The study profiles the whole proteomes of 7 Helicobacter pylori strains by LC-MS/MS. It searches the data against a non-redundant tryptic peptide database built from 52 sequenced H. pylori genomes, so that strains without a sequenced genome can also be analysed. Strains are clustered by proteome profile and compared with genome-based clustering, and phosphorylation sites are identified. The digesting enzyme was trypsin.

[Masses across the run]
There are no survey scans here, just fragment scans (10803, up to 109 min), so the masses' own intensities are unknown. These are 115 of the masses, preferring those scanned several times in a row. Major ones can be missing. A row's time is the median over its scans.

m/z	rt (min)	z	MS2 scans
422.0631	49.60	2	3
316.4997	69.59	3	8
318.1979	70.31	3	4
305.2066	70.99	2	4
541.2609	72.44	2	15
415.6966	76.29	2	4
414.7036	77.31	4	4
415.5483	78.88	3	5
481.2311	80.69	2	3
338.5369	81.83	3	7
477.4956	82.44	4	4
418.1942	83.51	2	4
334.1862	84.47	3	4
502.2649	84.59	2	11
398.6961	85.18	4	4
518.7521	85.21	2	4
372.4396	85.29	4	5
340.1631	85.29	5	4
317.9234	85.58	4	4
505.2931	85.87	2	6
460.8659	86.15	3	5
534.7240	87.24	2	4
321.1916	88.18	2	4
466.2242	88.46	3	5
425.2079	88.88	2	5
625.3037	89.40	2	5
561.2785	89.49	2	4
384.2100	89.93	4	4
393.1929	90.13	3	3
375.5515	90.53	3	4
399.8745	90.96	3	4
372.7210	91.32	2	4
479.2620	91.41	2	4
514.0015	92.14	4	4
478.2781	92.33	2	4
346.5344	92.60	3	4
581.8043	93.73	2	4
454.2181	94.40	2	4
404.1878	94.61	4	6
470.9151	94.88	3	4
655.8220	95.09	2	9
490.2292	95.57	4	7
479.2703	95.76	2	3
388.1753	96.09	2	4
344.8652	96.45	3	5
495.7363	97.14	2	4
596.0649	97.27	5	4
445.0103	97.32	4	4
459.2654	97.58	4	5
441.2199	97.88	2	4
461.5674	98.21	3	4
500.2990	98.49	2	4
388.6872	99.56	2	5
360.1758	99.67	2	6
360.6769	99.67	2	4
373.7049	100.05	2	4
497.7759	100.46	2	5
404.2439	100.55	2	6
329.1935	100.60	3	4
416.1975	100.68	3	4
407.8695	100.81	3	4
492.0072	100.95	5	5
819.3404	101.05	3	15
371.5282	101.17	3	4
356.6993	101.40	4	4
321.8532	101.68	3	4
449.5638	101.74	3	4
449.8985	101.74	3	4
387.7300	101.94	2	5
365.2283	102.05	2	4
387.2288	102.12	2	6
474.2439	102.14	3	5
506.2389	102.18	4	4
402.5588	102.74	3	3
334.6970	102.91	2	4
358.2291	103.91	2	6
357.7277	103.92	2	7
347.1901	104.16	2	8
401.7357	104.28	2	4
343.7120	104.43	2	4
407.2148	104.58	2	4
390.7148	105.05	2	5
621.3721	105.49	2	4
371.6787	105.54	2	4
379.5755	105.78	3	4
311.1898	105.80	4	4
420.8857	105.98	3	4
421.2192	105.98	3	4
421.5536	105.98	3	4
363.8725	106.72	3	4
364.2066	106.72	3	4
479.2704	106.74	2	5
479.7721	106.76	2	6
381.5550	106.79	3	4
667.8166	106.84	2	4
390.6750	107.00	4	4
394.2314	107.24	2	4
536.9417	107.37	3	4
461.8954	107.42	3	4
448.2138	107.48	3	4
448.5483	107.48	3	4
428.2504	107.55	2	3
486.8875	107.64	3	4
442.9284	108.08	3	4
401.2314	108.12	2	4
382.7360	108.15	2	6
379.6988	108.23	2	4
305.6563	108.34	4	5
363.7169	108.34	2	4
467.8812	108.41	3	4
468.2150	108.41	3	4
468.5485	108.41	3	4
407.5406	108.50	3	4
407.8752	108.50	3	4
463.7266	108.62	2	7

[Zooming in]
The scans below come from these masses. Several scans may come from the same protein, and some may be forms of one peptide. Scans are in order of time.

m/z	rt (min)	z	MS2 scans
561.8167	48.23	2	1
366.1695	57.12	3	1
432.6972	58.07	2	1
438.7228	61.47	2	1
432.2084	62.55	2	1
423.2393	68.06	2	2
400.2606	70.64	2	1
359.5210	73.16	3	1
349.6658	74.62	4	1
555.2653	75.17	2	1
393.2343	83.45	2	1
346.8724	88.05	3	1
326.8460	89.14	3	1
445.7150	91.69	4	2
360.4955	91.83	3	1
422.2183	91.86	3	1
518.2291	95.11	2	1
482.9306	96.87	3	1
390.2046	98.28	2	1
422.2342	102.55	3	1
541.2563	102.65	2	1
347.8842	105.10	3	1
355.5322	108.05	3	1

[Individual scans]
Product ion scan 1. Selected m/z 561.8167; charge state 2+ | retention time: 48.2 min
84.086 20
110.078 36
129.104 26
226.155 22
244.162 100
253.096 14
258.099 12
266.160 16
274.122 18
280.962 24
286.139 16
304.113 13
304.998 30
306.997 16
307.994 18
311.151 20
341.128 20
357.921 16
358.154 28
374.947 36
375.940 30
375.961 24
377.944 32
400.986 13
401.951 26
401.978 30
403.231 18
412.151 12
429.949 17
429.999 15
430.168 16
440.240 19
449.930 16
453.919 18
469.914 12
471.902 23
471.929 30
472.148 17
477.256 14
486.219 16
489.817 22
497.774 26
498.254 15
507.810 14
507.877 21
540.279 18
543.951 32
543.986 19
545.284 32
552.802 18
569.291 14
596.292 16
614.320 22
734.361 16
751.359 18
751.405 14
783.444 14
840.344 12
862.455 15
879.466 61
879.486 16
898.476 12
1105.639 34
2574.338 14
Proposed peptide: KPNHHHKPK, near certain, 98%
Marked peaks: 226.16 b(2) | 244.16 y(2) | 440.24 b(7) 2+ | 477.26 b(4) | 486.22 internal-PNHH | 497.77 y(8) 2+ | 540.28 internal-HHHK | 552.80 parent-H2O 2+ | 614.32 b(5) | 734.36 b(6)-NH3 | 783.44 y(6) | 862.46 b(7)-NH3 | 879.47 b(7)

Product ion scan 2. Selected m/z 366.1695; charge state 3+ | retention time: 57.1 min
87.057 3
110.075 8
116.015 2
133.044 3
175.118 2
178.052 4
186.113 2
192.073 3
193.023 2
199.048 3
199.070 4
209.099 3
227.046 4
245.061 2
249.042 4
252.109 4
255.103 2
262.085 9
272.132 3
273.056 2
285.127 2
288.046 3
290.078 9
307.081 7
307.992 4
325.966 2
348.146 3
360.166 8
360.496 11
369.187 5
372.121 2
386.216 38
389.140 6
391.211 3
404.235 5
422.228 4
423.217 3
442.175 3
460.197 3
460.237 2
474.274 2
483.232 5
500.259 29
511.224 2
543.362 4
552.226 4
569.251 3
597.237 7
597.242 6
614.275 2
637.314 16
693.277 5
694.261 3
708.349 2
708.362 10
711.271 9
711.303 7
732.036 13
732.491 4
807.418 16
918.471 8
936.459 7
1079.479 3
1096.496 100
Proposed peptide: C(+57.02)EVAHNPNR, near certain, 99%
Marked peaks: 133.04 a(1) | 175.12 y(1) | 252.11 internal-HN | 262.09 a(2) | 272.13 y(2)-NH3 | 290.08 b(2) | 360.17 parent-H2O 3+ | 360.50 parent-NH3 3+ | 369.19 y(3)-NH3 | 386.22 y(3) | 442.18 b(4)-H2O | 483.23 y(4)-NH3 | 500.26 y(4) | 569.25 a(5) | 597.24 b(5) | 637.31 y(5) | 693.28 b(6)-H2O | 694.26 b(6)-NH3 | 708.35 y(6) | 807.42 y(7) | 936.46 y(8) | 1096.50 parent

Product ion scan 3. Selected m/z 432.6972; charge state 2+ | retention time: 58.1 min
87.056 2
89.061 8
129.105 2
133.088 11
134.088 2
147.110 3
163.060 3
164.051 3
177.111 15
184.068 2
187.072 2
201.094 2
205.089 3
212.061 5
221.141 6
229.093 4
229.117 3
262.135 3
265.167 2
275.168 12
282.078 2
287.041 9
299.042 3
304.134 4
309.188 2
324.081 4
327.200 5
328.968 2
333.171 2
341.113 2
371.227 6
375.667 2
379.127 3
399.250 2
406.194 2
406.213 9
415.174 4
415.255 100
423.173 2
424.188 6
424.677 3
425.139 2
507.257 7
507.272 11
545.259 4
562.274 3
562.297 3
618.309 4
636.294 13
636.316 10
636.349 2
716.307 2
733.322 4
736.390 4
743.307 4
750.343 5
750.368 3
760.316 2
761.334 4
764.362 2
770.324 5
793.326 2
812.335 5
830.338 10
Proposed peptide: NNETMGAK, near certain, 99%
Marked peaks: 87.06 a(1) | 147.11 y(1) | 201.09 a(2) | 212.06 b(2)-NH3 | 229.09 b(2) | 275.17 y(3) | 341.11 b(3)-NH3 | 375.67 y(7) 2+ | 406.21 y(4) | 424.19 parent-NH3 2+ | 507.26 y(5) | 636.29 y(6) | 733.32 y(7)-NH3 | 750.34 y(7)

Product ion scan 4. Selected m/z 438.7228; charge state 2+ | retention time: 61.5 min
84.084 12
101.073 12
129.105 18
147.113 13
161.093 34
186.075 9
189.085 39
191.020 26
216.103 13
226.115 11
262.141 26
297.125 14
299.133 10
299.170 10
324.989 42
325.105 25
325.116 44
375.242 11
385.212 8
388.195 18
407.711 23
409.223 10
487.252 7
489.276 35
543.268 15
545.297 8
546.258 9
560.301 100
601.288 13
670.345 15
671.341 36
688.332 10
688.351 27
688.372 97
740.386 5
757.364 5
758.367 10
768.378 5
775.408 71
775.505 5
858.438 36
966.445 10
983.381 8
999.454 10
Proposed peptide: TSQANLDK, near certain, 99%
Marked peaks: 101.07 imm(Q) | 147.11 y(1) | 161.09 a(2) | 189.09 b(2) | 262.14 y(2) | 299.13 b(3)-H2O | 299.17 internal-ANL | 388.20 y(7) 2+ | 489.28 y(4) | 543.27 y(5)-NH3 | 560.30 y(5) | 670.35 y(6)-H2O | 671.34 y(6)-NH3 | 688.37 y(6) | 758.37 y(7)-NH3 | 775.41 y(7)

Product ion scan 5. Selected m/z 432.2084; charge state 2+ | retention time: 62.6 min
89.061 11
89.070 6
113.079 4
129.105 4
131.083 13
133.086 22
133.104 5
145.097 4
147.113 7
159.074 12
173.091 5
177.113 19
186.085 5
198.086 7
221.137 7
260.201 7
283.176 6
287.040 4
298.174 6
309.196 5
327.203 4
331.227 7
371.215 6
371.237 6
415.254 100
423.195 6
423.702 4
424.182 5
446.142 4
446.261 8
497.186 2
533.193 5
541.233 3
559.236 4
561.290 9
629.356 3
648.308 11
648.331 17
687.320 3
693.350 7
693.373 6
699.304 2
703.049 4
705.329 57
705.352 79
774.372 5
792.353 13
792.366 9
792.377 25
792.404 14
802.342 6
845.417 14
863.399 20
Proposed peptide: ASGSDDAIK, near certain, 99%
Marked peaks: 131.08 a(2) | 147.11 y(1) | 159.07 b(2) | 198.09 b(3)-H2O | 260.20 y(2) | 423.70 parent-NH3 2+ | 446.26 y(4) | 533.19 b(6) | 561.29 y(5) | 648.33 y(6) | 687.32 y(7)-H2O | 699.30 b(8)-H2O | 705.35 y(7) | 774.37 y(8)-H2O | 792.38 y(8)

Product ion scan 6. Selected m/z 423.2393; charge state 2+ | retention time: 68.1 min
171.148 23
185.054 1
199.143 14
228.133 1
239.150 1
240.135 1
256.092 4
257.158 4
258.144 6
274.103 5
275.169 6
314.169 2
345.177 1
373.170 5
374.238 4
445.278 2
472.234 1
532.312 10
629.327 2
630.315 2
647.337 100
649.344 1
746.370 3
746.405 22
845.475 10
Proposed peptide: VVDSAVQK, near certain, 99%
Marked peaks: 171.15 a(2) | 199.14 b(2) | 228.13 internal-VQ | 256.09 internal-DSA-H2O | 257.16 y(2)-H2O | 258.14 y(2)-NH3 | 274.10 internal-DSA | 275.17 y(2) | 314.17 b(3) | 373.17 internal-VDSA | 374.24 y(3) | 445.28 y(4) | 472.23 b(5) | 532.31 y(5) | 629.33 y(6)-H2O | 630.32 y(6)-NH3 | 647.34 y(6) | 746.41 y(7) | 845.48 parent

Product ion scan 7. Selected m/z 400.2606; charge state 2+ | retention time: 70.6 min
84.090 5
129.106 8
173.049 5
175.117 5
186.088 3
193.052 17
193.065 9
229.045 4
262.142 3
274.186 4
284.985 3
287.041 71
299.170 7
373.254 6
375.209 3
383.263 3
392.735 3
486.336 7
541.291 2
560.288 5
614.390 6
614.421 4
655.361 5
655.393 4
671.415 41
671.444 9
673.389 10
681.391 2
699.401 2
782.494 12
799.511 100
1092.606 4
Proposed peptide: KGQIVVR, near certain, 99%
Marked peaks: 175.12 y(1) | 274.19 y(2) | 373.25 y(3) | 486.34 y(4) | 614.39 y(5) | 671.42 y(6) | 799.51 parent

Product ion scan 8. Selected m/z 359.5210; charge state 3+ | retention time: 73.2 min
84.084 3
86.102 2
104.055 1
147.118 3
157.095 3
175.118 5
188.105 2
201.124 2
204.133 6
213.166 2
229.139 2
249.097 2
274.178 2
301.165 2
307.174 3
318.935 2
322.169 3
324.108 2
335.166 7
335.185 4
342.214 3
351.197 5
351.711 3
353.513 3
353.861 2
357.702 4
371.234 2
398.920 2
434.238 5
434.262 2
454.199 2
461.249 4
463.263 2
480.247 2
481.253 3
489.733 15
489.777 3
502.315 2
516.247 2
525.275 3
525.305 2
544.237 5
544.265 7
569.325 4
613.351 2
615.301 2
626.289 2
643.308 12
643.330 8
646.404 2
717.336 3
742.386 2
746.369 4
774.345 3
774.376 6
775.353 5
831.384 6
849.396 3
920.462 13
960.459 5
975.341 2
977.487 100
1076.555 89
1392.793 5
Proposed peptide: VGSRNEVMGK, very likely, 90%
Marked peaks: 104.06 imm(M) | 157.10 b(2) | 204.13 y(2) | 335.17 y(3) | 353.51 parent-H2O 3+ | 434.24 y(4) | 480.25 y(9)-H2O 2+ | 626.29 b(6)-NH3 | 643.31 b(6) | 742.39 b(7) | 920.46 y(8) | 960.46 y(9)-NH3 | 977.49 y(9)

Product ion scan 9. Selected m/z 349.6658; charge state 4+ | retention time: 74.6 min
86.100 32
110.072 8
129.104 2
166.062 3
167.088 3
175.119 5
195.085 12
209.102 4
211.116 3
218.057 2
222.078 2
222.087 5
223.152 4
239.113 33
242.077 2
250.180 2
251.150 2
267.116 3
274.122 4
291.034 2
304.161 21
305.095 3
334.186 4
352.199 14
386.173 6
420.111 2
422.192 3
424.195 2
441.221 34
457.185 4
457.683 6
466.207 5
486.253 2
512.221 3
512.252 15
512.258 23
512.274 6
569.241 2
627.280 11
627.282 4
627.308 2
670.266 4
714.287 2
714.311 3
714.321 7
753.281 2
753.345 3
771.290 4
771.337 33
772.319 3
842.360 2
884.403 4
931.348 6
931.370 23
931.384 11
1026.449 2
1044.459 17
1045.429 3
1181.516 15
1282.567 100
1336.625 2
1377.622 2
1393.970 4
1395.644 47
Proposed peptide: ITHIC(+57.02)GSDAHER, near certain, 99%
Marked peaks: 110.07 imm(H) | 175.12 y(1) | 209.10 internal-AH | 239.11 internal-TH | 251.15 internal-HI | 274.12 internal-IC(+57.02) | 304.16 y(2) | 334.19 b(3)-H2O | 352.20 b(3) | 386.17 y(7) 2+ | 424.20 y(3)-NH3 | 441.22 y(3) | 457.19 y(8)-H2O 2+ | 457.68 y(8)-NH3 2+ | 512.26 y(4) | 627.28 y(5) | 714.32 y(6) | 771.34 y(7) | 884.40 b(8) | 931.37 y(8) | 1026.45 y(9)-H2O | 1044.46 y(9) | 1181.52 y(10) | 1282.57 y(11) | 1395.64 parent

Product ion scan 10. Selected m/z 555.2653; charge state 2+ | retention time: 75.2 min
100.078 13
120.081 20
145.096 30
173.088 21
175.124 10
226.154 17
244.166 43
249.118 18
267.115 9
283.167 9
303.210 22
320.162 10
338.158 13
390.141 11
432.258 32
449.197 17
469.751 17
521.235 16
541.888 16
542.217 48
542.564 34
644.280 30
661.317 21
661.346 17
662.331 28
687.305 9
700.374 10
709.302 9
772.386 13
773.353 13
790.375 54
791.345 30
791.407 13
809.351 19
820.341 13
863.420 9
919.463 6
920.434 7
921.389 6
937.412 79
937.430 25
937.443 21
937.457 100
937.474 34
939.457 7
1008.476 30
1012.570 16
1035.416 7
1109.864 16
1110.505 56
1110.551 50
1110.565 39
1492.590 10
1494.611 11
Proposed peptide: TAFENDERK, near certain, 99%
Marked peaks: 120.08 imm(F) | 145.10 a(2) | 303.21 y(2) | 320.16 b(3) | 432.26 y(3) | 449.20 b(4) | 661.32 y(5) | 773.35 y(6)-NH3 | 790.38 y(6) | 937.44 y(7) | 1008.48 y(8)

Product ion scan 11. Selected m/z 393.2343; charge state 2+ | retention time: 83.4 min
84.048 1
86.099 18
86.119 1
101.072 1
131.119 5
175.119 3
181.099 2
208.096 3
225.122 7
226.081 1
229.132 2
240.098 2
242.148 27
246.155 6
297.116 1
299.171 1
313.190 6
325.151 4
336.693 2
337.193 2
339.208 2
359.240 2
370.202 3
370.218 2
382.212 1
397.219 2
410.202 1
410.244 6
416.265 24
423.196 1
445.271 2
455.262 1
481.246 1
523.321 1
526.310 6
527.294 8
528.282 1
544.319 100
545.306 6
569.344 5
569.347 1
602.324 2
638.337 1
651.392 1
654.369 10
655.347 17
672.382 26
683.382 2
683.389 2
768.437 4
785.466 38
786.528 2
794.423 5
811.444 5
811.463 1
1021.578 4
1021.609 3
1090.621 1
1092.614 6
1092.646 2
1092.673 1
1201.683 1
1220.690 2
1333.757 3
Proposed peptide: IQQGLAR, near certain, 99%
Marked peaks: 86.10 imm(L/I) | 101.07 imm(Q) | 175.12 y(1) | 225.12 b(2)-NH3 | 229.13 y(2)-NH3 | 242.15 b(2) | 246.16 y(2) | 299.17 internal-QGL | 336.69 y(6) 2+ | 359.24 y(3) | 370.20 b(3) | 410.20 b(4)-NH3 | 416.27 y(4) | 527.29 y(5)-NH3 | 544.32 y(5) | 655.35 y(6)-NH3 | 672.38 y(6) | 785.47 parent

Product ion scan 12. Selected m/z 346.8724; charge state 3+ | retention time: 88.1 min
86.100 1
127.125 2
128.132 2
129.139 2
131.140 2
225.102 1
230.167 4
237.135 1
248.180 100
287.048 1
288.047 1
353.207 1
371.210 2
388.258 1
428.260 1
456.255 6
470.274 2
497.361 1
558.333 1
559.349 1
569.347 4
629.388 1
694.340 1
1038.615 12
Proposed peptide: GRLEIVHSK, toss-up, 55%
Marked peaks: 371.21 y(3) | 428.26 a(4) | 456.26 b(4) | 470.27 y(4) | 569.35 b(5)

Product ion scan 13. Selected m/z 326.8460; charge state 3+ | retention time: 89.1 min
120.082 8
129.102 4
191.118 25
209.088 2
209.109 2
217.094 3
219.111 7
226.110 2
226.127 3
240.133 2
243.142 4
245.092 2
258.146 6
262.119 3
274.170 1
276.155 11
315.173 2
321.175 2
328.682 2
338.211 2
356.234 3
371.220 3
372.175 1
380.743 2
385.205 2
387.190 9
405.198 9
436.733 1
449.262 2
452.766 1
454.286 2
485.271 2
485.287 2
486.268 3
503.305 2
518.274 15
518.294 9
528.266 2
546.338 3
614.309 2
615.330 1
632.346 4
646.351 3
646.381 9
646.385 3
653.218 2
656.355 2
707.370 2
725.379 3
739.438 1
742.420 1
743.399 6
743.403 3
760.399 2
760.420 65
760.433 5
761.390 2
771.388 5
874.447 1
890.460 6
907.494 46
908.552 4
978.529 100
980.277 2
Proposed peptide: AFNKIEEK, near certain, 99%
Marked peaks: 120.08 imm(F) | 129.10 y(1)-H2O | 191.12 a(2) | 219.11 b(2) | 258.15 y(2)-H2O | 262.12 internal-FN | 276.16 y(2) | 315.17 y(5)-NH3 2+ | 321.18 parent-NH3 3+ | 372.18 internal-IEE | 387.19 y(3)-H2O | 405.20 y(3) | 485.27 internal-NKIE | 518.27 y(4) | 646.38 y(5) | 742.42 y(6)-H2O | 743.40 y(6)-NH3 | 760.42 y(6) | 890.46 y(7)-NH3 | 907.49 y(7) | 978.53 parent

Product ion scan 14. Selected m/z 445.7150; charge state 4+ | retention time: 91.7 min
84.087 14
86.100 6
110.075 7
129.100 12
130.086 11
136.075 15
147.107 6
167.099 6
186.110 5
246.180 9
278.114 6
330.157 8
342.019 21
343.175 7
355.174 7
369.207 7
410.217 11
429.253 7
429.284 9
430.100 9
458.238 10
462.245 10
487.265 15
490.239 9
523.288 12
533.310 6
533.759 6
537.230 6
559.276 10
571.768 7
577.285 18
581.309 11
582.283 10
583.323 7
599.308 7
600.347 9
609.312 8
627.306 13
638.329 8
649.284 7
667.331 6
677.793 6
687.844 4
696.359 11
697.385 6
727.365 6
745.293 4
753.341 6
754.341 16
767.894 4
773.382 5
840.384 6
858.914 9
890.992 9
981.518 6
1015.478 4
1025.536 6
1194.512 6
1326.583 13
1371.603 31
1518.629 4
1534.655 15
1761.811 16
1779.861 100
Proposed peptide: ERGFHGAK(+57.02)SDDNYVK, likely, 65%
Marked peaks: 129.10 y(1)-H2O | 130.09 y(1)-NH3 | 136.08 imm(Y) | 246.18 y(2) | 343.18 b(3) | 462.25 a(4) | 490.24 b(4) | 523.29 y(4) | 571.77 b(10) 2+ | 577.29 y(10) 2+ | 599.31 a(5) | 627.31 b(5) | 677.79 b(12)-NH3 2+ | 753.34 y(6) | 840.38 y(7) | 1371.60 b(12) | 1534.66 b(13)

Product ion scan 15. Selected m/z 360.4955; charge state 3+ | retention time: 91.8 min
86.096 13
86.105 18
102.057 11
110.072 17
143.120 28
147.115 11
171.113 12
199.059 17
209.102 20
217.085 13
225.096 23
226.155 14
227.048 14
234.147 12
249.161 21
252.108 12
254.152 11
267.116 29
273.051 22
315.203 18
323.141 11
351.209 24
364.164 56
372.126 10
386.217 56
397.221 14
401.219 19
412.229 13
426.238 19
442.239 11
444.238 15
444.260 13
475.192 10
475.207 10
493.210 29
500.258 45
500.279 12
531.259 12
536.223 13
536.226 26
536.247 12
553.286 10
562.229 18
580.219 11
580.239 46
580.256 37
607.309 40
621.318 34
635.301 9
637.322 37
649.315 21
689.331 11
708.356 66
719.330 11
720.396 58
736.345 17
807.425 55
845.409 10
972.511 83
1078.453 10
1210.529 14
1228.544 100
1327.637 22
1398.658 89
Relative to scan 2, the neutral mass is about 17.02 Da lighter. The peaks in common include that scan's y(3), y(4), y(5), y(6) and y(7). Moved by the same mass: that scan's b(2) to 273.05, b(5) to 580.22.
Proposed peptide: C(+39.99)EVAHNPNR, toss-up, 55%
Marked peaks: 102.06 imm(E) | 110.07 imm(H) | 273.05 b(2) | 372.13 b(3) | 386.22 y(3) | 500.26 y(4) | 580.22 b(5) | 637.32 y(5) | 708.36 y(6) | 807.43 y(7)

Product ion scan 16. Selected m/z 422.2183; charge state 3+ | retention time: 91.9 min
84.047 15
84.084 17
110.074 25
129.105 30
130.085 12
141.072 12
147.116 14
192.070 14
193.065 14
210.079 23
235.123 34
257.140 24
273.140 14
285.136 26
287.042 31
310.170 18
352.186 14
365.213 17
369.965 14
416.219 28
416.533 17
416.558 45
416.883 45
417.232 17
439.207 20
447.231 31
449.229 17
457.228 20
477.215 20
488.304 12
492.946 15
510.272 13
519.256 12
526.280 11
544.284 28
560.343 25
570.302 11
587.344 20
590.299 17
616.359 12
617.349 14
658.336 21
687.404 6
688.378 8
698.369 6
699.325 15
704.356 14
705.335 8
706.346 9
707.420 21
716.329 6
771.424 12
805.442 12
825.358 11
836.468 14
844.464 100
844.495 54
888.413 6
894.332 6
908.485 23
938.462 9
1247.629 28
Proposed peptide: QVEHLNPHYK, near certain, 99%
Marked peaks: 110.07 imm(H) | 129.11 y(1)-H2O | 130.09 y(1)-NH3 | 147.12 y(1) | 352.19 b(6)-H2O 2+ | 416.22 parent-H2O 3+ | 447.23 y(3) | 477.22 b(4)-NH3 | 519.26 y(8) 2+ | 526.28 y(4)-H2O | 544.28 y(4) | 590.30 b(5)-NH3 | 658.34 y(5) | 704.36 b(6)-NH3 | 771.42 y(6) | 908.49 y(7) | 938.46 b(8)-NH3

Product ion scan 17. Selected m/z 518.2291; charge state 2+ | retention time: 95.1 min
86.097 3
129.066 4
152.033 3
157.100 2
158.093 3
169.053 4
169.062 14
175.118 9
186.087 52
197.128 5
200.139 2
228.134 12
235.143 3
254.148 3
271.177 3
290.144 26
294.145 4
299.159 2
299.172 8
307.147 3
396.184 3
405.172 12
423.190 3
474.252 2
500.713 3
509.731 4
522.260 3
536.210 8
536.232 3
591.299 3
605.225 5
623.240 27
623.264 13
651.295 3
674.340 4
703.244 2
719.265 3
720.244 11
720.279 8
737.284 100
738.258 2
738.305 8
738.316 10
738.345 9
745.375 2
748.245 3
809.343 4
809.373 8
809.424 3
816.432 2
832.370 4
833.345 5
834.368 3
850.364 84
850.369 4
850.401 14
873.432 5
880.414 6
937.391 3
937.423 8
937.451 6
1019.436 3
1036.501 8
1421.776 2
Proposed peptide: GQINSMDDR, near certain, 99%
Marked peaks: 86.10 imm(L/I) | 158.09 a(2) | 169.06 b(2)-NH3 | 175.12 y(1) | 186.09 b(2) | 200.14 internal-IN-CO | 228.13 internal-IN | 271.18 a(3) | 290.14 y(2) | 299.17 b(3) | 396.18 b(4)-NH3 | 405.17 y(3) | 536.21 y(4) | 605.23 y(5)-H2O | 623.24 y(5) | 737.28 y(6) | 833.35 y(7)-NH3 | 850.37 y(7)

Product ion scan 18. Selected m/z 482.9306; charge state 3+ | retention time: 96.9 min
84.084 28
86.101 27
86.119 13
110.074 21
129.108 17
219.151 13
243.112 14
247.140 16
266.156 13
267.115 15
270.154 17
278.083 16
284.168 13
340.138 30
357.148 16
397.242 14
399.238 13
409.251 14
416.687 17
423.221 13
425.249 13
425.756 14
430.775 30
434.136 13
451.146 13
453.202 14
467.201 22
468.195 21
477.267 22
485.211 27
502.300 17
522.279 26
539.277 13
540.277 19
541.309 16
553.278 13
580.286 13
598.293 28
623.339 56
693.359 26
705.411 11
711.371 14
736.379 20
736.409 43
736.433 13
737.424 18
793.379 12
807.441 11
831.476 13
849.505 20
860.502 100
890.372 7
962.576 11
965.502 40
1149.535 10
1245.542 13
Proposed peptide: QNNQIIITTHHK, near certain, 99%
Marked peaks: 110.07 imm(H) | 243.11 b(2) | 284.17 y(2) | 357.15 b(3) | 425.25 y(7) 2+ | 467.20 b(4)-H2O | 485.21 b(4) | 522.28 y(4) | 580.29 b(5)-H2O | 598.29 b(5) | 693.36 b(6)-H2O | 711.37 b(6) | 736.41 y(6) | 807.44 b(7)-NH3 | 831.48 y(7)-H2O | 849.51 y(7) | 962.58 y(8)

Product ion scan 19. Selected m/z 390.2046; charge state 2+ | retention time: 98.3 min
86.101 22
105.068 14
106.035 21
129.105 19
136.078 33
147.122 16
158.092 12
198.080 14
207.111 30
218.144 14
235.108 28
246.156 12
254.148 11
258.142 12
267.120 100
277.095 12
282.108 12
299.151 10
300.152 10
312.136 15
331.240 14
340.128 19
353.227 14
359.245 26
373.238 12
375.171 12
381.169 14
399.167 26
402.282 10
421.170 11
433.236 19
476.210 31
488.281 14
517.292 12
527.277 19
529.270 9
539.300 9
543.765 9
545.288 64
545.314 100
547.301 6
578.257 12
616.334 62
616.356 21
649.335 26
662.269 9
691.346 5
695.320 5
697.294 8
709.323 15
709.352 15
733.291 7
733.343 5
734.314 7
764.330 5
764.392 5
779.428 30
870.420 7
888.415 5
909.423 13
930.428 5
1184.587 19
Proposed peptide: YAGELAR, near certain, 98%
Marked peaks: 136.08 imm(Y) | 158.09 y(1)-NH3 | 207.11 a(2) | 235.11 b(2) | 246.16 y(2) | 359.25 y(3) | 421.17 b(4) | 488.28 y(4) | 545.31 y(5) | 616.33 y(6)

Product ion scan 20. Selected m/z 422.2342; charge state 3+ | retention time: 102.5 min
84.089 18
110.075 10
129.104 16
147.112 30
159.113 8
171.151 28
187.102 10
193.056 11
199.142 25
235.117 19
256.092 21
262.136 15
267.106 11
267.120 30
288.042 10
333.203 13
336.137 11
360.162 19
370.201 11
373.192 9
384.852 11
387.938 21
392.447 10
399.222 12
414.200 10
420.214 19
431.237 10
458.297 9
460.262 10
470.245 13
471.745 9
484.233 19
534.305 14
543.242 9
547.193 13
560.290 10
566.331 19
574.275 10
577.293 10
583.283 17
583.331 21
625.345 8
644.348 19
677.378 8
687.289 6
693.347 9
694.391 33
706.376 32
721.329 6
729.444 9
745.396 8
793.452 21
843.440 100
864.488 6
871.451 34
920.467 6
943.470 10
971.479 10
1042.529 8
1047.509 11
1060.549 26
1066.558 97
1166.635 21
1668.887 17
Against scan 6, the neutral mass is about 419.22 Da heavier. The peaks in common include that scan's b(2). Shifted by that mass: scan 6's y(2) to 694.39 (y(5) here), y(3) to 793.45 (y(6) here), y(4) to 864.49 (y(7) here), y(6) to 1066.56 (y(9) here).
Proposed peptide: VVDSAVQK(+57.02)AYK, likely, 70%
Marked peaks: 147.11 y(1) | 171.15 a(2) | 199.14 b(2) | 566.33 y(4) | 694.39 y(5) | 793.45 y(6) | 864.49 y(7) | 1066.56 y(9)

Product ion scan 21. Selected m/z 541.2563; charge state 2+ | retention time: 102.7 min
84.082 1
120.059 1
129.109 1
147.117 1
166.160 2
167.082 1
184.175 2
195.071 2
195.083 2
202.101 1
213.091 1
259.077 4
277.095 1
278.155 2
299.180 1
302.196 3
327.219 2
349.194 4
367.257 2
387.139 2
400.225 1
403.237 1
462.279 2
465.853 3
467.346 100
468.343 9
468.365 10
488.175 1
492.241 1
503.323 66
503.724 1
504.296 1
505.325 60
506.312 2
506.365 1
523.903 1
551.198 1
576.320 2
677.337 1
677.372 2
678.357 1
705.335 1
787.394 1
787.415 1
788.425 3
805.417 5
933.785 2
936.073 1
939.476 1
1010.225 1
Proposed peptide: EM(+15.99)QTNIAMK, very likely, 90%
Marked peaks: 84.08 imm(K-NH3) | 259.08 b(2)-H2O | 278.16 y(2) | 349.19 y(3) | 387.14 b(3)-H2O | 462.28 y(4) | 576.32 y(5) | 677.37 y(6) | 787.42 y(7)-H2O | 805.42 y(7)

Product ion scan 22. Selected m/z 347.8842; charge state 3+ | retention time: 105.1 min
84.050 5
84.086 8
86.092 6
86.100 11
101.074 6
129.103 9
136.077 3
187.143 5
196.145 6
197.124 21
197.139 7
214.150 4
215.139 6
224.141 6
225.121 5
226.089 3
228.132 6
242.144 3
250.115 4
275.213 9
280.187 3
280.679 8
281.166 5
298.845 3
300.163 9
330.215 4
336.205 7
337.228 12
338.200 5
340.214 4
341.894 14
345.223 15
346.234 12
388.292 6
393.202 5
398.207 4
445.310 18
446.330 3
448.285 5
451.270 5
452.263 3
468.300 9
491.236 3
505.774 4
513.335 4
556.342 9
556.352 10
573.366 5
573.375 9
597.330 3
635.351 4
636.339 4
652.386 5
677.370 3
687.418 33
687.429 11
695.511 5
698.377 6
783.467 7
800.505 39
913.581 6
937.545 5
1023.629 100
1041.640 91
Proposed peptide: QLLNQGIKK, near certain, 99%
Marked peaks: 129.10 y(1)-H2O | 224.14 b(2)-H2O | 225.12 b(2)-NH3 | 275.21 y(2) | 337.23 b(3)-H2O | 388.29 y(3) | 445.31 y(4) | 451.27 b(4)-H2O | 556.34 y(5)-NH3 | 573.38 y(5) | 597.33 b(5) | 636.34 b(6)-H2O | 687.42 y(6) | 783.47 y(7)-NH3 | 800.51 y(7) | 913.58 y(8) | 1041.64 parent

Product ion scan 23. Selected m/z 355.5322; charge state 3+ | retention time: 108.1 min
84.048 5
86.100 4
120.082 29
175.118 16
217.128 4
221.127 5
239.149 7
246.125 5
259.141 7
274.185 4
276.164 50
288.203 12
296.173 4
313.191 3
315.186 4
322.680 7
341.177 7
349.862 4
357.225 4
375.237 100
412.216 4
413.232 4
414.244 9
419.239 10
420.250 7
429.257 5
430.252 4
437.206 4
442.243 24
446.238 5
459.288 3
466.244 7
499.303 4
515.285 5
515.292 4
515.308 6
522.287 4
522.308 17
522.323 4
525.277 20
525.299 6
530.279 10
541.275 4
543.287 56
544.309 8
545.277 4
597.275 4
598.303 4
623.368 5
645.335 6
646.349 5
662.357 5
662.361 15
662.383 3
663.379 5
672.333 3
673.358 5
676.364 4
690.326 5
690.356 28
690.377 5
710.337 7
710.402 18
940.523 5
Proposed peptide: VRGETFVTR, near certain, 99%
Marked peaks: 120.08 imm(F) | 175.12 y(1) | 239.15 b(2)-NH3 | 259.14 y(2)-NH3 | 276.16 y(2) | 296.17 b(3)-NH3 | 349.86 parent-NH3 3+ | 357.23 y(3)-H2O | 375.24 y(3) | 414.24 a(4) | 442.24 b(4) | 515.29 a(5) | 522.31 y(4) | 525.28 b(5)-H2O | 543.29 b(5) | 662.36 a(6) | 672.33 b(6)-H2O | 690.36 b(6)

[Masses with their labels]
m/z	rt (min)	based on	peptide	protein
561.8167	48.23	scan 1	KPNHHHKPK	a variant or close relative of rnj
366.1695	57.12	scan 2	C(+57.02)EVAHNPNR	a variant or close relative of ppiA
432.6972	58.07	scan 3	NNETMGAK	fusA
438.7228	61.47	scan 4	TSQANLDK	Insulinase family protein (A0ABD7CCF2)
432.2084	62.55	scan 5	ASGSDDAIK	bipA
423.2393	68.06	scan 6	VVDSAVQK	icd
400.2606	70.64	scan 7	KGQIVVR	gmd
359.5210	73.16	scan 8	VGSRNEVMGK	Insulinase family protein (A0ABD7CCF2)
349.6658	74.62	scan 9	ITHIC(+57.02)GSDAHER	murG
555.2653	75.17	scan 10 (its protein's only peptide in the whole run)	TAFENDERK	SDR family oxidoreductase (A0A7K1P1Z2) (rests on one peptide)
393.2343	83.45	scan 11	IQQGLAR	valS
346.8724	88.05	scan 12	GRLEIVHSK (uncertain)	murE, if the peptide is right
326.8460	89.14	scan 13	AFNKIEEK	rpsG
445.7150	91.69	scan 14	ERGFHGAK(+57.02)SDDNYVK (uncertain)	ureA, if the peptide is right
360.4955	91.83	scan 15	C(+39.99)EVAHNPNR (uncertain)	a variant or close relative of ppiA, if the peptide is right
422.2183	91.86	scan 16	QVEHLNPHYK	rnj
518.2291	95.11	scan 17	GQINSMDDR	fusA
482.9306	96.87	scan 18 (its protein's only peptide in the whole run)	QNNQIIITTHHK	a variant or close relative of mutS2 (rests on one peptide)
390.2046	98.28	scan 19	YAGELAR	ureA
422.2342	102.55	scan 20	VVDSAVQK(+57.02)AYK (uncertain)	icd, if the peptide is right
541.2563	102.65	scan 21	EM(+15.99)QTNIAMK	bipA
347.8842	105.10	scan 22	QLLNQGIKK	valS
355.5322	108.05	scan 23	VRGETFVTR	gmd

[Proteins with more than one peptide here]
- Scans 1 and 16: 2 peptides of Ribonuclease J (rnj, P56185) or of its close relatives.
- Scans 3 and 17: 2 peptides of Elongation factor G (fusA, P56002). These scans cover residues 187-194 and 628-636 of its 692 residues.
- Scans 4 and 8: 2 peptides of Insulinase family protein (HGK51_02205, A0ABD7CCF2). These scans cover residues 64-73 and 122-129 of its 444 residues.
- Scans 5 and 21: 2 peptides of Large ribosomal subunit assembly factor BipA (bipA, O25225). These scans cover residues 337-345 and 545-553 of its 599 residues.
- Scans 7 and 23: 2 peptides of GDP-mannose 4,6-dehydratase (gmd, O24885). These scans cover residues 193-201 and 309-315 of its 381 residues.
- Scans 11 and 22: 2 peptides of Valine--tRNA ligase (valS, A0AAE7PJ25). These scans cover residues 100-108 and 377-383 of its 872 residues.